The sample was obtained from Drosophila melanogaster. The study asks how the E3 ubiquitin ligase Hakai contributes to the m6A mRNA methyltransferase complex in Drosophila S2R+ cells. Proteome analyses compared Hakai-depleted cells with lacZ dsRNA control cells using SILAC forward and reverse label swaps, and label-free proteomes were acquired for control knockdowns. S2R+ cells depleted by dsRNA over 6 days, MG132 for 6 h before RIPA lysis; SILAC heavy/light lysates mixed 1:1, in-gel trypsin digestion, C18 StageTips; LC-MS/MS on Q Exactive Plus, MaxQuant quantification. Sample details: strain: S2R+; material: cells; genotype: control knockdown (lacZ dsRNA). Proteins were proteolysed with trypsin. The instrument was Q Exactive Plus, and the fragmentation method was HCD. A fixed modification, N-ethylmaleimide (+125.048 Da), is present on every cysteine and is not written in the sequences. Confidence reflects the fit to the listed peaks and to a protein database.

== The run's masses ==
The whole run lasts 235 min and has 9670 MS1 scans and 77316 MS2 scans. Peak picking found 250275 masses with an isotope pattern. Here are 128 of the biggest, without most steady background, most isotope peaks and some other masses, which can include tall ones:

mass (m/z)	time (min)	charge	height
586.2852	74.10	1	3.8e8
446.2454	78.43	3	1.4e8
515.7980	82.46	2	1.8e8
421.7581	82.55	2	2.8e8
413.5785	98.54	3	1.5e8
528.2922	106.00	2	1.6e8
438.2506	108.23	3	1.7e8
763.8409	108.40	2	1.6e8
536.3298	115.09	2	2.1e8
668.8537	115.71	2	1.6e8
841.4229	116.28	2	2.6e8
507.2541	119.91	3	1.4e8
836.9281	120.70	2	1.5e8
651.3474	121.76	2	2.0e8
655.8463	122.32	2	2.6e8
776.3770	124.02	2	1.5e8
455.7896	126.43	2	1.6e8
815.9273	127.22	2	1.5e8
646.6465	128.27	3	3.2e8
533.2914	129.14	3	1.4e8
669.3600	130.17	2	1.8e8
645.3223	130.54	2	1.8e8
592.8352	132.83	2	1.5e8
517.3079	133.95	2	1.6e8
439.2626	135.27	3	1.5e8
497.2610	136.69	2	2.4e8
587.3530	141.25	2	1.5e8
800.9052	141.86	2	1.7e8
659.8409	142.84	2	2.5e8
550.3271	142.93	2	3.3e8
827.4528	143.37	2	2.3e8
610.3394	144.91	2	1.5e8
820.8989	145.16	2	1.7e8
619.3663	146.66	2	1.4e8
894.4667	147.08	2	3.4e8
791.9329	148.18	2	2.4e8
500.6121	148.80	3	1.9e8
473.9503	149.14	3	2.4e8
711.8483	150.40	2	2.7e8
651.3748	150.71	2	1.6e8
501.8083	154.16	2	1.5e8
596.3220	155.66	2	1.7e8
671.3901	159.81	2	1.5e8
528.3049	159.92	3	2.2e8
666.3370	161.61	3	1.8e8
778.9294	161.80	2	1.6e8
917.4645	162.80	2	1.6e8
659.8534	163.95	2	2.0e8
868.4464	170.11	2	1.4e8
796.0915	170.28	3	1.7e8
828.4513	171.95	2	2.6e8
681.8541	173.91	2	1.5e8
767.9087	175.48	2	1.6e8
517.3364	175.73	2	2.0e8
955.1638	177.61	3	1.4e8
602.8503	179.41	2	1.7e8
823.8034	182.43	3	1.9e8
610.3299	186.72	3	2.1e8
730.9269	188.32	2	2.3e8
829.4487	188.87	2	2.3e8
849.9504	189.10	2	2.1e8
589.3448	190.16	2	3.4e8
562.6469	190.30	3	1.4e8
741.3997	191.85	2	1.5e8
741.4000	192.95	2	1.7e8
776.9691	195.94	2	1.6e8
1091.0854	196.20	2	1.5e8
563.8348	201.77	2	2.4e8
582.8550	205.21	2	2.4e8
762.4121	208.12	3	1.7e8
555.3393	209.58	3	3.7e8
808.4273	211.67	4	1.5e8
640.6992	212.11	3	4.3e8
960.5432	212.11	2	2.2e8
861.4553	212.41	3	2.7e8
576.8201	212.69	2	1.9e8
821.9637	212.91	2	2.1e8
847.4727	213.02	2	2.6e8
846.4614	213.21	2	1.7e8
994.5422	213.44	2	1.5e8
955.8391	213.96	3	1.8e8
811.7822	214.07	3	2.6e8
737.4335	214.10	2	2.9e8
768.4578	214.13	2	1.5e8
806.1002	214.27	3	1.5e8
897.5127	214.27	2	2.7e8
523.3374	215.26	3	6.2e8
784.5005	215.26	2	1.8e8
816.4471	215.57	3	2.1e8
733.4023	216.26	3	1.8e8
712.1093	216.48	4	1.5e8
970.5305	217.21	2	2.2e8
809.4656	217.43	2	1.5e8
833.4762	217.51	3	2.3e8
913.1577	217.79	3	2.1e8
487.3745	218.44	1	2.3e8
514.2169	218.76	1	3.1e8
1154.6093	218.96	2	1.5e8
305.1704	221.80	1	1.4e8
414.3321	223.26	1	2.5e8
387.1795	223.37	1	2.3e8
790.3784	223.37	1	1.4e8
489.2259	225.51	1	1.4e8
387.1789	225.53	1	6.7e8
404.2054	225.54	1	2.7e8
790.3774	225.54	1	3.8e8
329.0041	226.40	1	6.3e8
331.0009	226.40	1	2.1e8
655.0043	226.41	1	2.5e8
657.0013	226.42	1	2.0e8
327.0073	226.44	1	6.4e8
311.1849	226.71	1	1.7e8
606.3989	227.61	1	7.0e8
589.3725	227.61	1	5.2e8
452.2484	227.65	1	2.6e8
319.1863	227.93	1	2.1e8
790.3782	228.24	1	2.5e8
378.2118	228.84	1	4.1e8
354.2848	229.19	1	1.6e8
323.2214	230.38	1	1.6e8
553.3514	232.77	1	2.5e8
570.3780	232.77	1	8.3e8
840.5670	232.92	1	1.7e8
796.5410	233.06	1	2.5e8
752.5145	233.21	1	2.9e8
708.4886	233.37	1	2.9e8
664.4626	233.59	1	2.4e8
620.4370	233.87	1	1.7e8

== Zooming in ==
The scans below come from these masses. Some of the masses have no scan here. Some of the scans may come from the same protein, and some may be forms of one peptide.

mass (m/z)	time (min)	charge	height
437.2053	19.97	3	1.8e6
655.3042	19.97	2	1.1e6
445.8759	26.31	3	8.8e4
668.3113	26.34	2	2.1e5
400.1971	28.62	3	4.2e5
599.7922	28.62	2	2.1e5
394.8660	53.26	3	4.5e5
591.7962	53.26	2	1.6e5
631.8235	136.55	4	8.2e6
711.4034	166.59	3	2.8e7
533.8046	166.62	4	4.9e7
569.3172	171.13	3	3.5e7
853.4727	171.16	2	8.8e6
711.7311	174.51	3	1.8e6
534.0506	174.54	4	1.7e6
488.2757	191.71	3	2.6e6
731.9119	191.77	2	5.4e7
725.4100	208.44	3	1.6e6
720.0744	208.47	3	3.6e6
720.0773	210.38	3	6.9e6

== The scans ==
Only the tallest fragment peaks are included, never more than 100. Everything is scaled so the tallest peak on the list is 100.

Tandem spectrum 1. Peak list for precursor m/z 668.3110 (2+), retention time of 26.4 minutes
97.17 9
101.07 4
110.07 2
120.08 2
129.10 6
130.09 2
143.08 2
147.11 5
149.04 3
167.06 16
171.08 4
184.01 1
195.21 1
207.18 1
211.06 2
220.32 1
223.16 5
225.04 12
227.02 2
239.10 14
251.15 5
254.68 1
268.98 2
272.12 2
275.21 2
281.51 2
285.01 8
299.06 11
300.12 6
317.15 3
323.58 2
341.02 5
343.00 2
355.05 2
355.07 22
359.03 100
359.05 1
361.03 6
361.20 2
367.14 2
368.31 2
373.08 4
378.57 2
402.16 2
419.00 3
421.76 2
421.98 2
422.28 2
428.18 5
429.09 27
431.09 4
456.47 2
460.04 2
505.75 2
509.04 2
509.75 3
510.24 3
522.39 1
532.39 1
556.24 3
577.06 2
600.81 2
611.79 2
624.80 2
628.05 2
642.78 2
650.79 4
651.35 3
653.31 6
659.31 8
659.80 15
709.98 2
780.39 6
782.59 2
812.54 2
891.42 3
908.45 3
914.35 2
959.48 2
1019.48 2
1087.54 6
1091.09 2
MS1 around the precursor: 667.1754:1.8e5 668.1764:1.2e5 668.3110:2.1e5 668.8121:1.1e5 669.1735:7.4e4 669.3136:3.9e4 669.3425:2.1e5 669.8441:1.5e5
Interpreted peaks: y(1) 147.11, y(2) 275.21, y(3) 422.28, y(5) 651.35, y(6) 780.39, y(7) 908.45, y(10)²⁺ 611.79, b(2) 171.08, b(3) 300.12, b(4) 428.18, b(5) 556.24, b(8) 914.35, y(1)-H2O 129.10, y(1)-NH3 130.09, y(7)-NH3 891.42, y(8)-NH3 1019.48, y(8)-H2O²⁺ 509.75, y(8)-NH3²⁺ 510.24, a(2) 143.08, a(3) 272.12, prec-H2O²⁺ 659.31, prec-NH3²⁺ 659.80, imm(Q) 101.07, imm(F) 120.08
Proposed peptide: (+26.02)-SGEQQENDFKK 0.85

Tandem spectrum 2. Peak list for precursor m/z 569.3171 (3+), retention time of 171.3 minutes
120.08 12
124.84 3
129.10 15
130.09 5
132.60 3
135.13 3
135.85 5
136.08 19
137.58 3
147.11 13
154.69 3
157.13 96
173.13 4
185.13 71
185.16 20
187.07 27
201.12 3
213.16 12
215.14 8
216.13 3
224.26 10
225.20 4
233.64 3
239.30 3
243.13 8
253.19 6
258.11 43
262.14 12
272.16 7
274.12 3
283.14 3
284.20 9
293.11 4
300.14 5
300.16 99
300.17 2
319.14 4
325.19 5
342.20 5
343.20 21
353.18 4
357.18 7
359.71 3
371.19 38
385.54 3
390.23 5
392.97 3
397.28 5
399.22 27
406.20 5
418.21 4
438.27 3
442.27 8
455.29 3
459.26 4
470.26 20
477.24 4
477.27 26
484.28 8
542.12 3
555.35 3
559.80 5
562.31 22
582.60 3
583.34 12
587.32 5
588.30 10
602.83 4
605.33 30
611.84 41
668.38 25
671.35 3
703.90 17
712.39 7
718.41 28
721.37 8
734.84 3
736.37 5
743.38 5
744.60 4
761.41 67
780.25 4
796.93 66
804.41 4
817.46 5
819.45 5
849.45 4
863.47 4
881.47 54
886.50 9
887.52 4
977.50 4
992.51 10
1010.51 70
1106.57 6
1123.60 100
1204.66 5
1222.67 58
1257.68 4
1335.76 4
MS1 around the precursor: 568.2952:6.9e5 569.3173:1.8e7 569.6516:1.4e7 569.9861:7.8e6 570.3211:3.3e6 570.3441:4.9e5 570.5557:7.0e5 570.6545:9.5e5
Interpreted peaks: y(1) 147.11, y(2) 262.14, y(3) 390.23, y(4) 477.27, y(5) 605.33, y(6) 718.41, y(6)²⁺ 359.71, y(7) 881.47, y(8) 1010.51, y(9) 1123.60, y(9)²⁺ 562.31, y(10) 1222.67, y(10)²⁺ 611.84, y(11) 1335.76, y(11)²⁺ 668.38, y(12)²⁺ 703.90, y(13)²⁺ 761.41, y(14)²⁺ 796.93, b(2) 185.13, b(3) 300.16, b(4) 371.19, b(5) 484.28, b(6) 583.34, y(1)-H2O 129.10, y(1)-NH3 130.09, y(4)-H2O 459.26, y(5)-H2O 587.32, y(5)-NH3 588.30, y(7)-H2O 863.47, y(8)-H2O 992.51, y(9)-NH3 1106.57, y(10)-H2O 1204.66, y(10)-H2O²⁺ 602.83, b(4)-H2O 353.18, a(2) 157.13, a(3) 272.16, a(4) 343.20, a(6) 555.35, IV-CO internal 185.16, AD internal 187.07, IV internal 213.16, LE-CO internal 215.14, SK internal 216.13, LE internal 243.13, ADA internal 258.11, AIV internal 284.20, EY internal 293.11, VLE internal 342.20, AIVL internal 397.28, DAIV internal 399.22, LEY internal 406.20, imm(Y) 136.08
Proposed peptide: IADAIVLEYLQSKDK 0.99

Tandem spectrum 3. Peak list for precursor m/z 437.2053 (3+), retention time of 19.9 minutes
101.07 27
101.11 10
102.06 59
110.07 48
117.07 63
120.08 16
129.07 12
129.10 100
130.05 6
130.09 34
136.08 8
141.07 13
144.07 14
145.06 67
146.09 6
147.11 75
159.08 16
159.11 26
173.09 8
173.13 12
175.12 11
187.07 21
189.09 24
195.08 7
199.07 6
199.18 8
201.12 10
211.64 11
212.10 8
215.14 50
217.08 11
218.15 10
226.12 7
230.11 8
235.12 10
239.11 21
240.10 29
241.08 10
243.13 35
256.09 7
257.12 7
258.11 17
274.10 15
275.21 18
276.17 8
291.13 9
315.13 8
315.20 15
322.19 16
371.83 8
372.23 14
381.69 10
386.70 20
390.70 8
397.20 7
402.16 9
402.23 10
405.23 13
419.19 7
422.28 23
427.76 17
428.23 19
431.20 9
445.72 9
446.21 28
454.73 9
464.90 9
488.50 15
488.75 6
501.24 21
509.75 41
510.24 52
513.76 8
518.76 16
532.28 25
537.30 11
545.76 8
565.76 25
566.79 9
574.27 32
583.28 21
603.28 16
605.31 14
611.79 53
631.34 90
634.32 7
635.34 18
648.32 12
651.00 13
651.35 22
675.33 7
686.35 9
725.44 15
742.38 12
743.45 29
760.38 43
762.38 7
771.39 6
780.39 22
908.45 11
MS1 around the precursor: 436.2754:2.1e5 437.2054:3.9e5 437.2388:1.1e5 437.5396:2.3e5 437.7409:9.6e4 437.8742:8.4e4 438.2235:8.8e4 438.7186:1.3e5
Relative to scan 1, the neutral mass is about 26.01 Da lighter. The peaks in common include scan 1's y(1), y(2), y(3), y(5), y(6), y(7) and y(10)²⁺. Shifted by that mass: that scan's b(2) to 145.06, b(3) to 274.10, b(4) to 402.16.
Interpreted peaks: y(1) 147.11, y(2) 275.21, y(3) 422.28, y(3)²⁺ 211.64, y(4) 537.30, y(5) 651.35, y(6) 780.39, y(6)²⁺ 390.70, y(7) 908.45, y(7)²⁺ 454.73, y(8)²⁺ 518.76, y(9)²⁺ 583.28, y(10)²⁺ 611.79, b(2) 145.06, b(3) 274.10, b(4) 402.16, y(1)-H2O 129.10, y(1)-NH3 130.09, y(5)-NH3 634.32, y(6)-H2O 762.38, y(6)-H2O²⁺ 381.69, y(7)-H2O²⁺ 445.72, y(7)-NH3²⁺ 446.21, y(8)-H2O²⁺ 509.75, y(8)-NH3²⁺ 510.24, y(9)-H2O²⁺ 574.27, y(10)-NH3²⁺ 603.28, b(3)-H2O 256.09, a(2) 117.07, prec-H2O³⁺ 431.20, GEQ internal 315.13, imm(Q) 101.07, imm(K) 101.11, imm(E) 102.06, imm(F) 120.08
Proposed peptide: SGEQQENDFKK 0.99

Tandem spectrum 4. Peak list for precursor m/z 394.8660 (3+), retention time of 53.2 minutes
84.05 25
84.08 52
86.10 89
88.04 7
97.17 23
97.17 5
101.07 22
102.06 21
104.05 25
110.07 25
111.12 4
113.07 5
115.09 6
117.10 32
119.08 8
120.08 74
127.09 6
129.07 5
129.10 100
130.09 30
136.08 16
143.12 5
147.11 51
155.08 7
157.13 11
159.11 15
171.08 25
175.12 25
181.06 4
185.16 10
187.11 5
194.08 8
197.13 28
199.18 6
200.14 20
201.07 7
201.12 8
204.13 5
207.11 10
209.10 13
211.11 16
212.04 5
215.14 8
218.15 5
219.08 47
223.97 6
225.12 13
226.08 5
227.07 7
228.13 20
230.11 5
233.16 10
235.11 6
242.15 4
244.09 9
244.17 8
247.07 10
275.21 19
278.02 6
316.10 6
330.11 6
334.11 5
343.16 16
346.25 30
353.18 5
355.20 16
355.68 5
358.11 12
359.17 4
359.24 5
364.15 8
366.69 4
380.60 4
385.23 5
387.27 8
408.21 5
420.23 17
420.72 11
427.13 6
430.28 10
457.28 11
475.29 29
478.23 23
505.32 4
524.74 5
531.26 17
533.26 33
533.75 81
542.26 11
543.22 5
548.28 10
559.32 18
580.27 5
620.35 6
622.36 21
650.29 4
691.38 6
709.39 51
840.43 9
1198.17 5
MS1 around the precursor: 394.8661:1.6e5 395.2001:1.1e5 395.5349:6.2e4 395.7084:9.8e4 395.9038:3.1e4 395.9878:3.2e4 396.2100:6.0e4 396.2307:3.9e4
Interpreted peaks: y(1) 147.11, y(2) 275.21, y(3) 346.25, y(4) 475.29, y(5) 622.36, y(6) 709.39, y(6)²⁺ 355.20, y(7) 840.43, y(7)²⁺ 420.72, y(8)²⁺ 478.23, y(9)²⁺ 542.26, b(2) 228.13, b(3) 343.16, y(1)-H2O 129.10, y(1)-NH3 130.09, y(4)-H2O 457.28, y(6)-H2O 691.38, y(9)-H2O²⁺ 533.26, y(9)-NH3²⁺ 533.75, b(2)-NH3 211.11, b(5)-H2O 543.22, a(2) 200.14, DMS-H2O internal 316.10, DMS internal 334.11, SFE internal 364.15, imm(E-H2O) 84.05, imm(K-NH3) 84.08, imm(D) 88.04, imm(Q) 101.07, imm(E) 102.06, imm(M) 104.05, imm(F) 120.08
Proposed peptide: VQDMSFEAKK 0.99

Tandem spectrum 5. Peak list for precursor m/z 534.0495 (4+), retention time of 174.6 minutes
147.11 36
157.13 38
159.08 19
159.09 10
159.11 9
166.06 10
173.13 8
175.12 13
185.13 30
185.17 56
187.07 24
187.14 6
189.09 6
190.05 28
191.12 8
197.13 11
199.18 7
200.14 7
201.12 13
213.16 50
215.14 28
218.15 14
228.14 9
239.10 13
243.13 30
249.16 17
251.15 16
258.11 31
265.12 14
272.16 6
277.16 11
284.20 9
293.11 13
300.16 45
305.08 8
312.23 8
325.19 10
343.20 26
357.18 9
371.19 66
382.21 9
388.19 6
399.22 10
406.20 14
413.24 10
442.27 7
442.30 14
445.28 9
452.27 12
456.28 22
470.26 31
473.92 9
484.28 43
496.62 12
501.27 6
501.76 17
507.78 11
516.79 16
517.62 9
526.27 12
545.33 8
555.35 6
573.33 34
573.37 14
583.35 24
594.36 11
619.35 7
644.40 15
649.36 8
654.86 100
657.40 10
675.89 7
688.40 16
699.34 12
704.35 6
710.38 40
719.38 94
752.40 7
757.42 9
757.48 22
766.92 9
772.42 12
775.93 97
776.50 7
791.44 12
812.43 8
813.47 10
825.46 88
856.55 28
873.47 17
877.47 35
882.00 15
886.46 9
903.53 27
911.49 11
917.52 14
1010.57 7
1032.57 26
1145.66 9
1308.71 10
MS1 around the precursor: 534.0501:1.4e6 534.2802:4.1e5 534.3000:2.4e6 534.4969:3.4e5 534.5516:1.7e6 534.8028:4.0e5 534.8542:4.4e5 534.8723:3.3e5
Relative to scan 2, the neutral mass is about 427.24 Da heavier. The peaks in common include scan 2's b(2), b(3), b(4), b(5), b(6) and y(1). Shifted by that mass, divided by the ion's charge: that scan's y(5) to 1032.57 (y(9) here), y(6) to 1145.66 (y(10) here), y(6)²⁺ to 573.33 (y(10)²⁺ here), y(7) to 1308.71 (y(11) here), y(9)²⁺ to 775.93 (y(13)²⁺ here).
Interpreted peaks: y(1) 147.11, y(2) 218.15, y(4) 445.28, y(5) 573.37, y(6) 688.40, y(8) 903.53, y(8)²⁺ 452.27, y(9) 1032.57, y(9)²⁺ 516.79, y(10) 1145.66, y(10)²⁺ 573.33, y(11) 1308.71, y(11)²⁺ 654.86, y(12)²⁺ 719.38, y(13)²⁺ 775.93, y(13)³⁺ 517.62, y(15)²⁺ 882.00, y(16)²⁺ 917.52, b(2) 185.13, b(3) 300.16, b(4) 371.19, b(5) 484.28, b(6) 583.35, y(2)-H2O 200.14, y(2)-NH3 201.12, y(9)-H2O²⁺ 507.78, y(12)-H2O²⁺ 710.38, y(13)-H2O²⁺ 766.92, a(2) 157.13, a(3) 272.16, a(4) 343.20, a(5) 456.28, a(6) 555.35, AD-CO internal 159.08, IV-CO internal 185.17, AD internal 187.07, IV internal 213.16, LE-CO internal 215.14, NL internal 228.14, LE internal 243.13, YL-CO internal 249.16, ADA internal 258.11, EY-CO internal 265.12, YL internal 277.16, AIV internal 284.20, EY internal 293.11, LEY-H2O internal 388.19, DAIV internal 399.22, LEY internal 406.20
Proposed peptide: IADAIVLEYLQ(+0.98)SKDKNLAK 0.99

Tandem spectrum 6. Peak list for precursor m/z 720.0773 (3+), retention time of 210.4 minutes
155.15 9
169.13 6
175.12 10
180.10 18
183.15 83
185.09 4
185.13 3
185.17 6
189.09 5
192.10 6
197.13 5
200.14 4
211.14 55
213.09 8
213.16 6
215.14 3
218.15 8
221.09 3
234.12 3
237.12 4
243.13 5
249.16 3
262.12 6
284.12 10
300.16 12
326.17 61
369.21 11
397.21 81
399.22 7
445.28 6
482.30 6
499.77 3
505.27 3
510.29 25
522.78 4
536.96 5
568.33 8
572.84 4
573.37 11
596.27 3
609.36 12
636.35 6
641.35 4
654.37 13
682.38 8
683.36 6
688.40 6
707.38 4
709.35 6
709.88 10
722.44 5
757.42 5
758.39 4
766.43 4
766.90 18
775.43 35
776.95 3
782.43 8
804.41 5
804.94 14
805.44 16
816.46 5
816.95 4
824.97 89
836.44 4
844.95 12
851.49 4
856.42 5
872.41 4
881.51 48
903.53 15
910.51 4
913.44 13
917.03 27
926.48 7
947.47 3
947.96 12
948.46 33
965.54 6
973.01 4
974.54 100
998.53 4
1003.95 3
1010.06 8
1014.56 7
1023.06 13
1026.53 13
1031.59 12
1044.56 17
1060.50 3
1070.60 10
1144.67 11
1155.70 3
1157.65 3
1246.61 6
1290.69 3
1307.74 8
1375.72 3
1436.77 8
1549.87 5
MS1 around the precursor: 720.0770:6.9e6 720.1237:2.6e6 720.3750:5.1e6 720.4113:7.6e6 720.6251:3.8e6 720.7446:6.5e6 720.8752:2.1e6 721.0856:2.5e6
Relative to scan 5, the neutral mass is about 25.04 Da heavier. Shared peaks include that scan's y(2), y(4), y(5), y(6) and y(8).
Interpreted peaks: y(2) 218.15, y(4) 445.28, y(5) 573.37, y(6) 688.40, y(8) 903.53, y(9) 1031.59, y(10) 1144.67, y(10)²⁺ 572.84, y(11) 1307.74, y(11)²⁺ 654.37, y(12) 1436.77, y(13) 1549.87, y(13)²⁺ 775.43, y(14)²⁺ 824.97, y(15)²⁺ 881.51, y(16)²⁺ 917.03, y(17)²⁺ 974.54, y(18)²⁺ 1010.06, b(2) 211.14, b(3) 326.17, b(4) 397.21, b(5) 510.29, b(6) 609.36, b(7) 722.44, b(8) 851.49, y(2)-H2O 200.14, y(12)-H2O²⁺ 709.88, y(13)-H2O²⁺ 766.43, y(14)-NH3²⁺ 816.46, y(17)-H2O²⁺ 965.54, a(2) 183.15, a(4) 369.21, a(5) 482.30, AI internal 185.13, IV-CO internal 185.17, IV internal 213.16, LE-CO internal 215.14, LE internal 243.13, DAI internal 300.16, DAIV internal 399.22, VLEY internal 505.27
Proposed peptide: (+26.02)-IADAIVLEYLQSKDKNLAK 0.80

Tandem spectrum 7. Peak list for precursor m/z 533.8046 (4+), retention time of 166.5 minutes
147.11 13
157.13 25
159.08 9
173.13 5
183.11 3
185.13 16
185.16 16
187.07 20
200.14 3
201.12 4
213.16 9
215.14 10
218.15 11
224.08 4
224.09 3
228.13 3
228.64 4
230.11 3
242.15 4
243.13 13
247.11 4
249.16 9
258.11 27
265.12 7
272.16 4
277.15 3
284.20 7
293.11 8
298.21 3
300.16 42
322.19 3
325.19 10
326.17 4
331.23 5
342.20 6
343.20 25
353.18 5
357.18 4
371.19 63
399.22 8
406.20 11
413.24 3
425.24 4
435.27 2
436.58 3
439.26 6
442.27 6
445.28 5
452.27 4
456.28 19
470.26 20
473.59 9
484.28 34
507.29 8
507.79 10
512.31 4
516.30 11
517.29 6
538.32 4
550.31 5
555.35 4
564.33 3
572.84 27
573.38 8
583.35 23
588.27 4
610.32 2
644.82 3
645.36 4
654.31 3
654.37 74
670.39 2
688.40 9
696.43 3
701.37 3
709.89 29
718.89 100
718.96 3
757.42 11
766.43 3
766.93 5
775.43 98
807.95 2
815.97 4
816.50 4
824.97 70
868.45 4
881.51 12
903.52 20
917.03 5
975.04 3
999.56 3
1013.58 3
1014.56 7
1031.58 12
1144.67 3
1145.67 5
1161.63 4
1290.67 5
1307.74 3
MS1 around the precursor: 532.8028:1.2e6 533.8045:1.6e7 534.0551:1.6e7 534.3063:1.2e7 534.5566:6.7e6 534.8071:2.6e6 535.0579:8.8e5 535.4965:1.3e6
Against scan 5, the neutral mass is about 0.98 Da lighter. Shared peaks include that scan's b(5), b(6), y(1), y(2), y(4), y(6), y(8) and y(8)²⁺. Shifted by that mass, divided by the ion's charge: scan 5's y(9) to 1031.58, y(9)²⁺ to 516.30, y(10) to 1144.67, y(10)²⁺ to 572.84, y(11) to 1307.74.
Interpreted peaks: y(1) 147.11, y(2) 218.15, y(3) 331.23, y(4) 445.28, y(6) 688.40, y(7) 816.50, y(8) 903.52, y(8)²⁺ 452.27, y(9) 1031.58, y(9)²⁺ 516.30, y(10) 1144.67, y(10)²⁺ 572.84, y(11) 1307.74, y(11)²⁺ 654.37, y(11)³⁺ 436.58, y(12)²⁺ 718.89, y(13)²⁺ 775.43, y(13)³⁺ 517.29, y(14)²⁺ 824.97, y(14)³⁺ 550.31, y(15)²⁺ 881.51, y(16)²⁺ 917.03, b(2) 185.13, b(3) 300.16, b(4) 371.19, b(5) 484.28, b(6) 583.35, b(7) 696.43, y(2)-H2O 200.14, y(2)-NH3 201.12, y(6)-H2O 670.39, y(9)-H2O 1013.58, y(9)-NH3 1014.56, y(9)-H2O²⁺ 507.29, y(9)-NH3²⁺ 507.79, y(10)-NH3²⁺ 564.33, y(11)-H2O²⁺ 645.36, y(12)-H2O²⁺ 709.89, y(13)-H2O²⁺ 766.43, y(13)-NH3²⁺ 766.93, y(14)-H2O²⁺ 815.97, b(4)-H2O 353.18, a(2) 157.13, a(3) 272.16, a(4) 343.20, a(5) 456.28, a(6) 555.35, AD-CO internal 159.08, IV-CO internal 185.16, AD internal 187.07, IV internal 213.16, LE-CO internal 215.14, NL internal 228.13, LQ internal 242.15, LE internal 243.13, YL-CO internal 249.16, ADA internal 258.11, EY-CO internal 265.12, YL internal 277.15, AIV internal 284.20, EY internal 293.11, VLE internal 342.20, DAIV internal 399.22, LEY internal 406.20, y(10) iso1 1145.67
Proposed peptide: IADAIVLEYLQSKDKNLAK 0.99

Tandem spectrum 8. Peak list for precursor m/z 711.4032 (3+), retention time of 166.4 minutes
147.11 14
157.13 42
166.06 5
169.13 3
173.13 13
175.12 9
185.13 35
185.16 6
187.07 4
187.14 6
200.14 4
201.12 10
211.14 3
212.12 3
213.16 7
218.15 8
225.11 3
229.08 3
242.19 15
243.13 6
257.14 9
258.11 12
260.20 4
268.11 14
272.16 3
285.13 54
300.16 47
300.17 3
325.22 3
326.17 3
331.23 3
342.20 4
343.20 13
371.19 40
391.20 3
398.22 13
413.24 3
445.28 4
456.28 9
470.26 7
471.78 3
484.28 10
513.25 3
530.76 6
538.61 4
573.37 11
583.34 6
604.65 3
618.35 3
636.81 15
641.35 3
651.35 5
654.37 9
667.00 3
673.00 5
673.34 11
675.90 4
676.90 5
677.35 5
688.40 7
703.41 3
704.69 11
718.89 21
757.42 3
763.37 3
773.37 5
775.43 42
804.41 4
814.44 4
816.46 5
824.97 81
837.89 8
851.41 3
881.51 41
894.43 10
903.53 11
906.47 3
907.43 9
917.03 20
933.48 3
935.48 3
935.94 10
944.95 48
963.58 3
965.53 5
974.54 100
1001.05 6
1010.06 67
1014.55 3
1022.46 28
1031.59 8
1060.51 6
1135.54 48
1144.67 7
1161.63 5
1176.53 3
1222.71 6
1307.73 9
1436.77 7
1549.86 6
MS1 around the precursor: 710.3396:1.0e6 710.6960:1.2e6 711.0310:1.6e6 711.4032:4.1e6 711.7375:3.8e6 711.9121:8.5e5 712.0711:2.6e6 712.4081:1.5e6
The same neutral mass as scan 7, in a different charge state and at about the same time. The peaks in common include that scan's y(10), y(11), y(11)²⁺, y(12)²⁺, y(13)²⁺, y(14)²⁺, y(15)²⁺ and y(16)²⁺.
Interpreted peaks: y(1) 147.11, y(2) 218.15, y(3) 331.23, y(4) 445.28, y(5) 573.37, y(6) 688.40, y(8) 903.53, y(9) 1031.59, y(10) 1144.67, y(11) 1307.73, y(11)²⁺ 654.37, y(12) 1436.77, y(12)²⁺ 718.89, y(13) 1549.86, y(13)²⁺ 775.43, y(14)²⁺ 824.97, y(15)²⁺ 881.51, y(16)²⁺ 917.03, y(17)²⁺ 974.54, y(18)²⁺ 1010.06, b(2) 185.13, b(3) 300.16, b(4) 371.19, b(5) 484.28, b(6) 583.34, y(2)-H2O 200.14, y(2)-NH3 201.12, y(9)-NH3 1014.55, y(17)-H2O²⁺ 965.53, y(18)-H2O²⁺ 1001.05, a(2) 157.13, a(3) 272.16, a(4) 343.20, a(5) 456.28, IV-CO internal 185.16, AD internal 187.07, IV internal 213.16, LE internal 243.13, ADA internal 258.11, VLE internal 342.20
Proposed peptide: IADAIVLEYLQSKDKNLAK 0.99

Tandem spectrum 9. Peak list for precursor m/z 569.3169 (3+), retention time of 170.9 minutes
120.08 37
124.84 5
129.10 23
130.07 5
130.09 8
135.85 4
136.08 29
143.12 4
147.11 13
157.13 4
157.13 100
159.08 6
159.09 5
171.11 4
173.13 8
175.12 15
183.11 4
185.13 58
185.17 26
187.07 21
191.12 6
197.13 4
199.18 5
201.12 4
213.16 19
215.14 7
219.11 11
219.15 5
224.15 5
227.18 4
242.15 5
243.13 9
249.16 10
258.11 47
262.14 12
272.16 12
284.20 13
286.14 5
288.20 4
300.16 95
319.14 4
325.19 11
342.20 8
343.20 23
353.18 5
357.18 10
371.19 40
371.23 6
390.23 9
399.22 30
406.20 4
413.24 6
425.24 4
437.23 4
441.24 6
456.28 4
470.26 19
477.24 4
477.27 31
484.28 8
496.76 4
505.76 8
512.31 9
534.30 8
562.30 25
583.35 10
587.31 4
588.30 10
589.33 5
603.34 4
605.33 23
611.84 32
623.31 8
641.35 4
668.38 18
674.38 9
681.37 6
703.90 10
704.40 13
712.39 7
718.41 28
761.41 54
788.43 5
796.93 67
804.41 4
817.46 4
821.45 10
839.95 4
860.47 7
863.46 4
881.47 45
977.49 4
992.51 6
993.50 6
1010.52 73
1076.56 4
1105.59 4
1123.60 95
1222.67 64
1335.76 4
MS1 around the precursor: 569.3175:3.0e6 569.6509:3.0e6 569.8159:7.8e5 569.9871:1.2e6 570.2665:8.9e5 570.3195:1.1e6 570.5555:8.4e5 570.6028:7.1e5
The same precursor as scan 2 and at about the same time. Recurring here: that scan's y(9)²⁺, y(10), y(10)²⁺, y(11), y(11)²⁺, y(12)²⁺, y(13)²⁺ and y(14)²⁺.
Interpreted peaks: y(1) 147.11, y(2) 262.14, y(3) 390.23, y(4) 477.27, y(5) 605.33, y(6) 718.41, y(7) 881.47, y(7)²⁺ 441.24, y(8) 1010.52, y(8)²⁺ 505.76, y(9) 1123.60, y(9)²⁺ 562.30, y(10) 1222.67, y(10)²⁺ 611.84, y(11) 1335.76, y(11)²⁺ 668.38, y(12)²⁺ 703.90, y(13)²⁺ 761.41, y(14)²⁺ 796.93, b(2) 185.13, b(3) 300.16, b(4) 371.19, b(5) 484.28, b(6) 583.35, y(1)-H2O 129.10, y(1)-NH3 130.09, y(5)-H2O 587.31, y(5)-NH3 588.30, y(7)-H2O 863.46, y(8)-H2O 992.51, y(8)-H2O²⁺ 496.76, y(9)-H2O 1105.59, b(4)-H2O 353.18, a(2) 157.13, a(3) 272.16, a(4) 343.20, a(5) 456.28, AD-CO internal 159.08, IV-CO internal 185.17, AD internal 187.07, IV internal 213.16, LE-CO internal 215.14, LQ internal 242.15, LE internal 243.13, ADA internal 258.11, AIV internal 284.20, VLE internal 342.20, DAIV internal 399.22, LEY internal 406.20, imm(Y) 136.08, y(12)²⁺ iso1 704.40
Proposed peptide: IADAIVLEYLQSKDK 0.99

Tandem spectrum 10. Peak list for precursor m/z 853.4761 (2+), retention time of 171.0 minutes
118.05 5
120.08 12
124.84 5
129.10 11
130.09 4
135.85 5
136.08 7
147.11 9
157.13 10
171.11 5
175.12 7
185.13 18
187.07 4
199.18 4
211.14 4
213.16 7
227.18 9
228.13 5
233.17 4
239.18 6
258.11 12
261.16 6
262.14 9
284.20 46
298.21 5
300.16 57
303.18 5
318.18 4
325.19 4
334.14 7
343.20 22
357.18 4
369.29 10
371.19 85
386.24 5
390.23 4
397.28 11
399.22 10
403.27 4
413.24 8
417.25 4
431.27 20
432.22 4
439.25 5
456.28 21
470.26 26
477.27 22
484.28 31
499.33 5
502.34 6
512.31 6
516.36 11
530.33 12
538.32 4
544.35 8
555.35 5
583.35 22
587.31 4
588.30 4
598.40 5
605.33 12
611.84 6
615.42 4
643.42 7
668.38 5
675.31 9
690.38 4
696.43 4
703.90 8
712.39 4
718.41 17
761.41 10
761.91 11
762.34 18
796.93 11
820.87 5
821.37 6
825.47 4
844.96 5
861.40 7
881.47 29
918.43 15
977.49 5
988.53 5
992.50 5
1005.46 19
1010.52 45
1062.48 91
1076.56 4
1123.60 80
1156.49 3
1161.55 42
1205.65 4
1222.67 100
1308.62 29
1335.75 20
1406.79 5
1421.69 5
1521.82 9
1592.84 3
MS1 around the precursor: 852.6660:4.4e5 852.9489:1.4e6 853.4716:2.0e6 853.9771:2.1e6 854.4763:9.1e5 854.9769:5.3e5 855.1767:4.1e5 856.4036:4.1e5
The same neutral mass as scan 2, in a different charge state and at about the same time. Shared peaks include that scan's y(9), y(10), y(10)²⁺, y(11), y(11)²⁺, y(12)²⁺, y(13)²⁺ and y(14)²⁺.
Interpreted peaks: y(1) 147.11, y(2) 262.14, y(3) 390.23, y(4) 477.27, y(5) 605.33, y(6) 718.41, y(7) 881.47, y(8) 1010.52, y(9) 1123.60, y(10) 1222.67, y(10)²⁺ 611.84, y(11) 1335.75, y(11)²⁺ 668.38, y(12) 1406.79, y(12)²⁺ 703.90, y(13) 1521.82, y(13)²⁺ 761.41, y(14) 1592.84, y(14)²⁺ 796.93, b(2) 185.13, b(3) 300.16, b(4) 371.19, b(5) 484.28, b(6) 583.35, b(7) 696.43, b(8) 825.47, b(9) 988.53, y(1)-H2O 129.10, y(1)-NH3 130.09, y(5)-H2O 587.31, y(5)-NH3 588.30, y(8)-H2O 992.50, y(10)-NH3 1205.65, a(2) 157.13, a(4) 343.20, a(5) 456.28, a(6) 555.35, prec-NH3²⁺ 844.96, AD internal 187.07, IV internal 213.16, ADA internal 258.11, DAIV internal 399.22, imm(Y) 136.08, y(13)²⁺ iso1 761.91
Proposed peptide: IADAIVLEYLQSKDK 0.99
Likely interfering peptide: LGLLFVGSGVSGGEEGAR (2+), giving b(2) 171.11, y(1) 175.12, b(3) 284.20, y(3) 303.18, b(4) 397.28, y(4) 432.22, b(5) 544.35, b(6) 643.42, y(7) 675.31, y(8) 762.34, y(9) 861.40, y(10) 918.43, y(11) 1005.46, y(12) 1062.48, y(13) 1161.55, y(14) 1308.62, y(15) 1421.69

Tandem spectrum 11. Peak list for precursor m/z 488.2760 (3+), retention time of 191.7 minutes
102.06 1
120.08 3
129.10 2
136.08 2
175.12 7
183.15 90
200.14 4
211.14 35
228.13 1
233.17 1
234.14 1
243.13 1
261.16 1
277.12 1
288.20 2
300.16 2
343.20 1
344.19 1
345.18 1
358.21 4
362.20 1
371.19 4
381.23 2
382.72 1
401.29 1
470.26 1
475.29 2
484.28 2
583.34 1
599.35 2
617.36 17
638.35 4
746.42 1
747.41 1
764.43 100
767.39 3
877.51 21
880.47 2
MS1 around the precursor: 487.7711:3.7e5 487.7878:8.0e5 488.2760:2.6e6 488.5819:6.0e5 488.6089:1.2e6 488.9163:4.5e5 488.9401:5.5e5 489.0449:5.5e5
Relative to scan 9, the neutral mass is about 243.12 Da lighter. The peaks in common include scan 9's b(3), b(4), b(5) and b(6). Shifted by that mass: that scan's y(4) to 234.14 (y(2) here), y(5) to 362.20 (y(3) here), y(6) to 475.29 (y(4) here), y(7) to 638.35 (y(5) here), y(8) to 767.39 (y(6) here).
Interpreted peaks: y(2) 234.14, y(3) 362.20, y(4) 475.29, y(5) 638.35, y(6) 767.39, y(7) 880.47, b(3) 300.16, b(4) 371.19, b(5) 484.28, b(6) 583.34, y(1)-H2O 129.10, y(3)-H2O 344.19, y(3)-NH3 345.18, a(4) 343.20, imm(E) 102.06, imm(Y) 136.08
Proposed peptide: IADAIVLEYLQSK 0.90

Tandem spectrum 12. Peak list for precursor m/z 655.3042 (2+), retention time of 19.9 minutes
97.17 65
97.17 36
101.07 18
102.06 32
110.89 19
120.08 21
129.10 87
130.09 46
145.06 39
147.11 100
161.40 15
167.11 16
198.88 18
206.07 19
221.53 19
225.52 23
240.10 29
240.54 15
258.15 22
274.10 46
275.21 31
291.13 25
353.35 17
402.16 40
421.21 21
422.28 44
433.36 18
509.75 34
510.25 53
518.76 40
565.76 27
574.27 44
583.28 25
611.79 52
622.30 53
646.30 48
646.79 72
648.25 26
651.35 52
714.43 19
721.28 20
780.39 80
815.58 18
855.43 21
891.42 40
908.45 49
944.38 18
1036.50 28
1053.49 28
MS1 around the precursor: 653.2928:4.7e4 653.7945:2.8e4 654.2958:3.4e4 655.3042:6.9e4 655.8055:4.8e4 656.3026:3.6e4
The same neutral mass as scan 3, in a different charge state and at about the same time. Shared peaks include that scan's y(2), y(3), y(5), y(6), y(7), y(8)²⁺, y(9)²⁺ and y(10)²⁺.
Interpreted peaks: y(1) 147.11, y(2) 275.21, y(3) 422.28, y(5) 651.35, y(6) 780.39, y(7) 908.45, y(8) 1036.50, y(8)²⁺ 518.76, y(9)²⁺ 583.28, y(10)²⁺ 611.79, b(2) 145.06, b(3) 274.10, b(4) 402.16, y(1)-H2O 129.10, y(1)-NH3 130.09, y(7)-NH3 891.42, y(8)-H2O²⁺ 509.75, y(8)-NH3²⁺ 510.25, y(9)-H2O²⁺ 574.27, prec-H2O²⁺ 646.30, prec-NH3²⁺ 646.79, imm(Q) 101.07, imm(E) 102.06, imm(F) 120.08
Proposed peptide: SGEQQENDFKK 0.99

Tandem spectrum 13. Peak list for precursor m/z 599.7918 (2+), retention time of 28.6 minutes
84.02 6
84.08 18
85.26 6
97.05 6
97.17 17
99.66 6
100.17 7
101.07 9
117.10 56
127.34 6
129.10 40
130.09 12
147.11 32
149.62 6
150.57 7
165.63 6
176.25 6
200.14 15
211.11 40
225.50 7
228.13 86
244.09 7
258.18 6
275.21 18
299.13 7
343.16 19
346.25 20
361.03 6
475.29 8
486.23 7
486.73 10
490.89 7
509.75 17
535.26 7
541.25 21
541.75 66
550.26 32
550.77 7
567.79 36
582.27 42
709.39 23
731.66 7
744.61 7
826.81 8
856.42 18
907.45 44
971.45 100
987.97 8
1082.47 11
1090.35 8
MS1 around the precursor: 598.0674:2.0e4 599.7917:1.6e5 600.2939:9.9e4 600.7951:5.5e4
Compared with scan 4, the neutral mass is about 15.99 Da heavier. The peaks in common include that scan's b(2), b(3), y(1), y(2), y(3), y(4) and y(6). Moved by the same mass, divided by the ion's charge: that scan's y(7) to 856.42, y(8)²⁺ to 486.23, y(9)²⁺ to 550.26.
Interpreted peaks: y(1) 147.11, y(2) 275.21, y(3) 346.25, y(4) 475.29, y(6) 709.39, y(7) 856.42, y(8) 971.45, y(8)²⁺ 486.23, y(9)²⁺ 550.26, b(2) 228.13, b(3) 343.16, y(1)-H2O 129.10, y(1)-NH3 130.09, y(2)-NH3 258.18, y(8)-CH4SO 907.45, y(9)-H2O²⁺ 541.25, y(9)-NH3²⁺ 541.75, b(2)-NH3 211.11, a(2) 200.14, prec-CH4SO²⁺ 567.79, QD internal 244.09, imm(K-NH3) 84.08, imm(Q) 101.07
Proposed peptide: VQDM(+15.99)SFEAKK 0.99

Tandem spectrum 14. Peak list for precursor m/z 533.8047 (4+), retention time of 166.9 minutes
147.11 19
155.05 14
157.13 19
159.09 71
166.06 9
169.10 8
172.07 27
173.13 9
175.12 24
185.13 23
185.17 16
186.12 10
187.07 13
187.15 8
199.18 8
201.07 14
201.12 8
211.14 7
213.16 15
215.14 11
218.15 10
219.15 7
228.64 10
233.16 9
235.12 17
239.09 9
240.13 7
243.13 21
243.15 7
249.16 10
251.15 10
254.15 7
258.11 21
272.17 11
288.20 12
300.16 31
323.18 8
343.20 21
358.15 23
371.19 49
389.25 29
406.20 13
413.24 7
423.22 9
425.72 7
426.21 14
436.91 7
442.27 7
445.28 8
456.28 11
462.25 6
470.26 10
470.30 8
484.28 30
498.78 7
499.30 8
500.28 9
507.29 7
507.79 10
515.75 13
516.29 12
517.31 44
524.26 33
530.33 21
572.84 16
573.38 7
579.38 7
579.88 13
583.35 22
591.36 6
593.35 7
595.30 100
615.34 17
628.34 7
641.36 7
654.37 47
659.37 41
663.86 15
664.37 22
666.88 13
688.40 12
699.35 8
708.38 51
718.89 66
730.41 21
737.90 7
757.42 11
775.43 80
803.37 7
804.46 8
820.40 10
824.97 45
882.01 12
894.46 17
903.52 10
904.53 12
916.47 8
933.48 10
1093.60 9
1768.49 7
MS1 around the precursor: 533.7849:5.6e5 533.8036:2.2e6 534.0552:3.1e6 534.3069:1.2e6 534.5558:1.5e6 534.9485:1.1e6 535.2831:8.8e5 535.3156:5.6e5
The same precursor as scan 7 and at about the same time. Shared peaks include that scan's y(6), y(8), y(9)²⁺, y(10)²⁺, y(11)²⁺, y(12)²⁺, y(13)²⁺ and y(14)²⁺.
Interpreted peaks: y(1) 147.11, y(2) 218.15, y(4) 445.28, y(5) 573.38, y(6) 688.40, y(8) 903.52, y(9)²⁺ 516.29, y(10)²⁺ 572.84, y(11)²⁺ 654.37, y(12)²⁺ 718.89, y(13)²⁺ 775.43, y(14)²⁺ 824.97, b(2) 185.13, b(3) 300.16, b(4) 371.19, b(5) 484.28, b(6) 583.35, y(2)-NH3 201.12, y(9)-H2O²⁺ 507.29, a(2) 157.13, a(4) 343.20, a(5) 456.28, ADA internal 258.11, LEY internal 406.20
Proposed peptide: IADAIVLEYLQSKDKNLAK 0.98

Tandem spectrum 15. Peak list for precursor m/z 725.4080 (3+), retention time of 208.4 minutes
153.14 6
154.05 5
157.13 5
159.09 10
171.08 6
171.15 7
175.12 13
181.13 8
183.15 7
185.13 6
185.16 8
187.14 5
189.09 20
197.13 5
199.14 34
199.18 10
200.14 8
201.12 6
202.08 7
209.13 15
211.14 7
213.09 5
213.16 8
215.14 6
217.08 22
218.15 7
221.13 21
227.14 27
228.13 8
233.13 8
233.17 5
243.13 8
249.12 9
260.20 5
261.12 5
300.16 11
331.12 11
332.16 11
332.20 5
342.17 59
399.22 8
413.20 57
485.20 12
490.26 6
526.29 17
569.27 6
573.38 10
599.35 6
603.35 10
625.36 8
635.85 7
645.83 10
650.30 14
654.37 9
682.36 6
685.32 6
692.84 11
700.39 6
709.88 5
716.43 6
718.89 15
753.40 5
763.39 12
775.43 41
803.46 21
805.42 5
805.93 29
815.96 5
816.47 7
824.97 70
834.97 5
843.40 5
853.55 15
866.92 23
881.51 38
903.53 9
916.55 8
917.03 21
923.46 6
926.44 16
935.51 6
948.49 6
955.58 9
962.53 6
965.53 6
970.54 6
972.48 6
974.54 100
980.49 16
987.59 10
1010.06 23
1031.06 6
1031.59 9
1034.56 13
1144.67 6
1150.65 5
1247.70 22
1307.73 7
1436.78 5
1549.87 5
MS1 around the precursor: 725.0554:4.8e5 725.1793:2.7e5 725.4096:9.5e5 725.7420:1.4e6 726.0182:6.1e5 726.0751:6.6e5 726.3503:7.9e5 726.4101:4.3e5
Compared with scan 14, the neutral mass is about 42.01 Da heavier. Recurring here: scan 14's y(2), y(5), y(8), y(11)²⁺, y(12)²⁺, y(13)²⁺ and y(14)²⁺. Shifted by that mass: scan 14's b(2) to 227.14, b(3) to 342.17, b(4) to 413.20, b(5) to 526.29, b(6) to 625.36.
Interpreted peaks: y(2) 218.15, y(5) 573.38, y(8) 903.53, y(9) 1031.59, y(10) 1144.67, y(11) 1307.73, y(11)²⁺ 654.37, y(12) 1436.78, y(12)²⁺ 718.89, y(13) 1549.87, y(13)²⁺ 775.43, y(14)²⁺ 824.97, y(15)²⁺ 881.51, y(16)²⁺ 917.03, y(17)²⁺ 974.54, y(18)²⁺ 1010.06, b(2) 227.14, b(3) 342.17, b(4) 413.20, b(5) 526.29, b(6) 625.36, y(2)-H2O 200.14, y(2)-NH3 201.12, y(12)-H2O²⁺ 709.88, y(14)-H2O²⁺ 815.96, y(17)-H2O²⁺ 965.53, b(2)-H2O 209.13, a(2) 199.14, AI-CO internal 157.13, AI internal 185.13, IV-CO internal 185.16, IV internal 213.16, LE-CO internal 215.14, NL internal 228.13, LE internal 243.13, DAI internal 300.16, DAIV internal 399.22
Proposed peptide: (+42.01)-IADAIVLEYLQSKDKNLAK 0.80

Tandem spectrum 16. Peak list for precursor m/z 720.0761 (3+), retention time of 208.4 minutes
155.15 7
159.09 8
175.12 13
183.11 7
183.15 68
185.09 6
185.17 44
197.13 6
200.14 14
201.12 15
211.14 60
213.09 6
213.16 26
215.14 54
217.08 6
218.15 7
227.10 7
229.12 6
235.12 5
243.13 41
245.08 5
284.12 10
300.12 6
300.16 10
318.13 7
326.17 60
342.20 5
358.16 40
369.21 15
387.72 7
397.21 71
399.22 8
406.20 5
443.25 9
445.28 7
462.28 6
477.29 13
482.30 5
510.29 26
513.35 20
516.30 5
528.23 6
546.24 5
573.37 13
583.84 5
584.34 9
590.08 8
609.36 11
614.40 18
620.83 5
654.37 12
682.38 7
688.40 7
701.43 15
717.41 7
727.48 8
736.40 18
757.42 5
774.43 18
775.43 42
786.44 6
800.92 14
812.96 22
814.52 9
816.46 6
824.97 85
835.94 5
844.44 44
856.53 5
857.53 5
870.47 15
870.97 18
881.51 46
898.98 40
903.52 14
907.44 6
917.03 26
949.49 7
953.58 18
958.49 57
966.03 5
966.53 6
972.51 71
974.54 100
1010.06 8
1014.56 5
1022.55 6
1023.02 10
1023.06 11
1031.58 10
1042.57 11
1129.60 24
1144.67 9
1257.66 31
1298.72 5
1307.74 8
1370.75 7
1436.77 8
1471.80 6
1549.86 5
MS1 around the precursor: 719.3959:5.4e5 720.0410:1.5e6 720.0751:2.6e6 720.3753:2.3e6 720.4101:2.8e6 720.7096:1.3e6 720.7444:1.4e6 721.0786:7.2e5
Against scan 14, this peptide measures about 26.02 Da heavier. Recurring here: that scan's y(4), y(5), y(6), y(8), y(9)²⁺, y(11)²⁺, y(13)²⁺ and y(14)²⁺. Moved by the same mass: that scan's b(2) to 211.14, b(3) to 326.17, b(4) to 397.21, b(5) to 510.29, b(6) to 609.36.
Interpreted peaks: y(2) 218.15, y(4) 445.28, y(5) 573.37, y(6) 688.40, y(8) 903.52, y(9) 1031.58, y(9)²⁺ 516.30, y(10) 1144.67, y(11) 1307.74, y(11)²⁺ 654.37, y(12) 1436.77, y(13) 1549.86, y(13)²⁺ 775.43, y(14)²⁺ 824.97, y(15)²⁺ 881.51, y(16)²⁺ 917.03, y(17)²⁺ 974.54, y(18)²⁺ 1010.06, b(2) 211.14, b(3) 326.17, b(4) 397.21, b(5) 510.29, b(6) 609.36, b(9) 1014.56, y(2)-H2O 200.14, y(2)-NH3 201.12, y(14)-NH3²⁺ 816.46, y(17)-NH3²⁺ 966.03, a(2) 183.15, a(4) 369.21, a(5) 482.30, IV-CO internal 185.17, IV internal 213.16, LE-CO internal 215.14, LE internal 243.13, DAI internal 300.16, VLE internal 342.20, DAIV internal 399.22, LEY internal 406.20, y(17)-NH3²⁺ iso1 966.53
Proposed peptide: (+26.02)-IADAIVLEYLQSKDKNLAK 0.85

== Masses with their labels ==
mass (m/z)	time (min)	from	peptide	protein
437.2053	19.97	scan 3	SGEQQENDFKK	a variant or close relative of Nopp140
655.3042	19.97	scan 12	SGEQQENDFKK	a variant or close relative of Nopp140
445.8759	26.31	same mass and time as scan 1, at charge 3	(+26.02)-SGEQQENDFKK	a variant or close relative of Nopp140
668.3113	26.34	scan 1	(+26.02)-SGEQQENDFKK	a variant or close relative of Nopp140
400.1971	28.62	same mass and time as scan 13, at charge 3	VQDM(+15.99)SFEAKK	a variant or close relative of Nopp140
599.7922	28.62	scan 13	VQDM(+15.99)SFEAKK	a variant or close relative of Nopp140
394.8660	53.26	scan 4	VQDMSFEAKK	a variant or close relative of Nopp140
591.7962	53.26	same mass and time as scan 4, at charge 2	VQDMSFEAKK	a variant or close relative of Nopp140
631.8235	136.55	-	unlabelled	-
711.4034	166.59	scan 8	IADAIVLEYLQSKDKNLAK	Nopp140
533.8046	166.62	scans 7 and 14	IADAIVLEYLQSKDKNLAK	Nopp140
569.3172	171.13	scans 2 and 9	IADAIVLEYLQSKDK	Nopp140
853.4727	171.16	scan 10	IADAIVLEYLQSKDK	Nopp140
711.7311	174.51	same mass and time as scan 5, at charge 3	IADAIVLEYLQ(+0.98)SKDKNLAK	Nopp140
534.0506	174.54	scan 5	IADAIVLEYLQ(+0.98)SKDKNLAK	Nopp140
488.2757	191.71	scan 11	IADAIVLEYLQSK	Nopp140
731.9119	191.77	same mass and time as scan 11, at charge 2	IADAIVLEYLQSK	Nopp140
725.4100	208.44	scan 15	(+42.01)-IADAIVLEYLQSKDKNLAK (uncertain)	Nopp140, if the peptide is right
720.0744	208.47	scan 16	(+26.02)-IADAIVLEYLQSKDKNLAK	Nopp140
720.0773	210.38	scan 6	(+26.02)-IADAIVLEYLQSKDKNLAK (uncertain)	Nopp140, if the peptide is right

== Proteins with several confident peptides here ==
- Scans 1, 2, 3, 4, 5, 7, 8, 9, 10, 11, 12, 13, 14 and 16: 5 peptides of Nopp140, isoform E (Nopp140, M9PFZ1) or of its close relatives. Scans 6 and 15 may belong here too.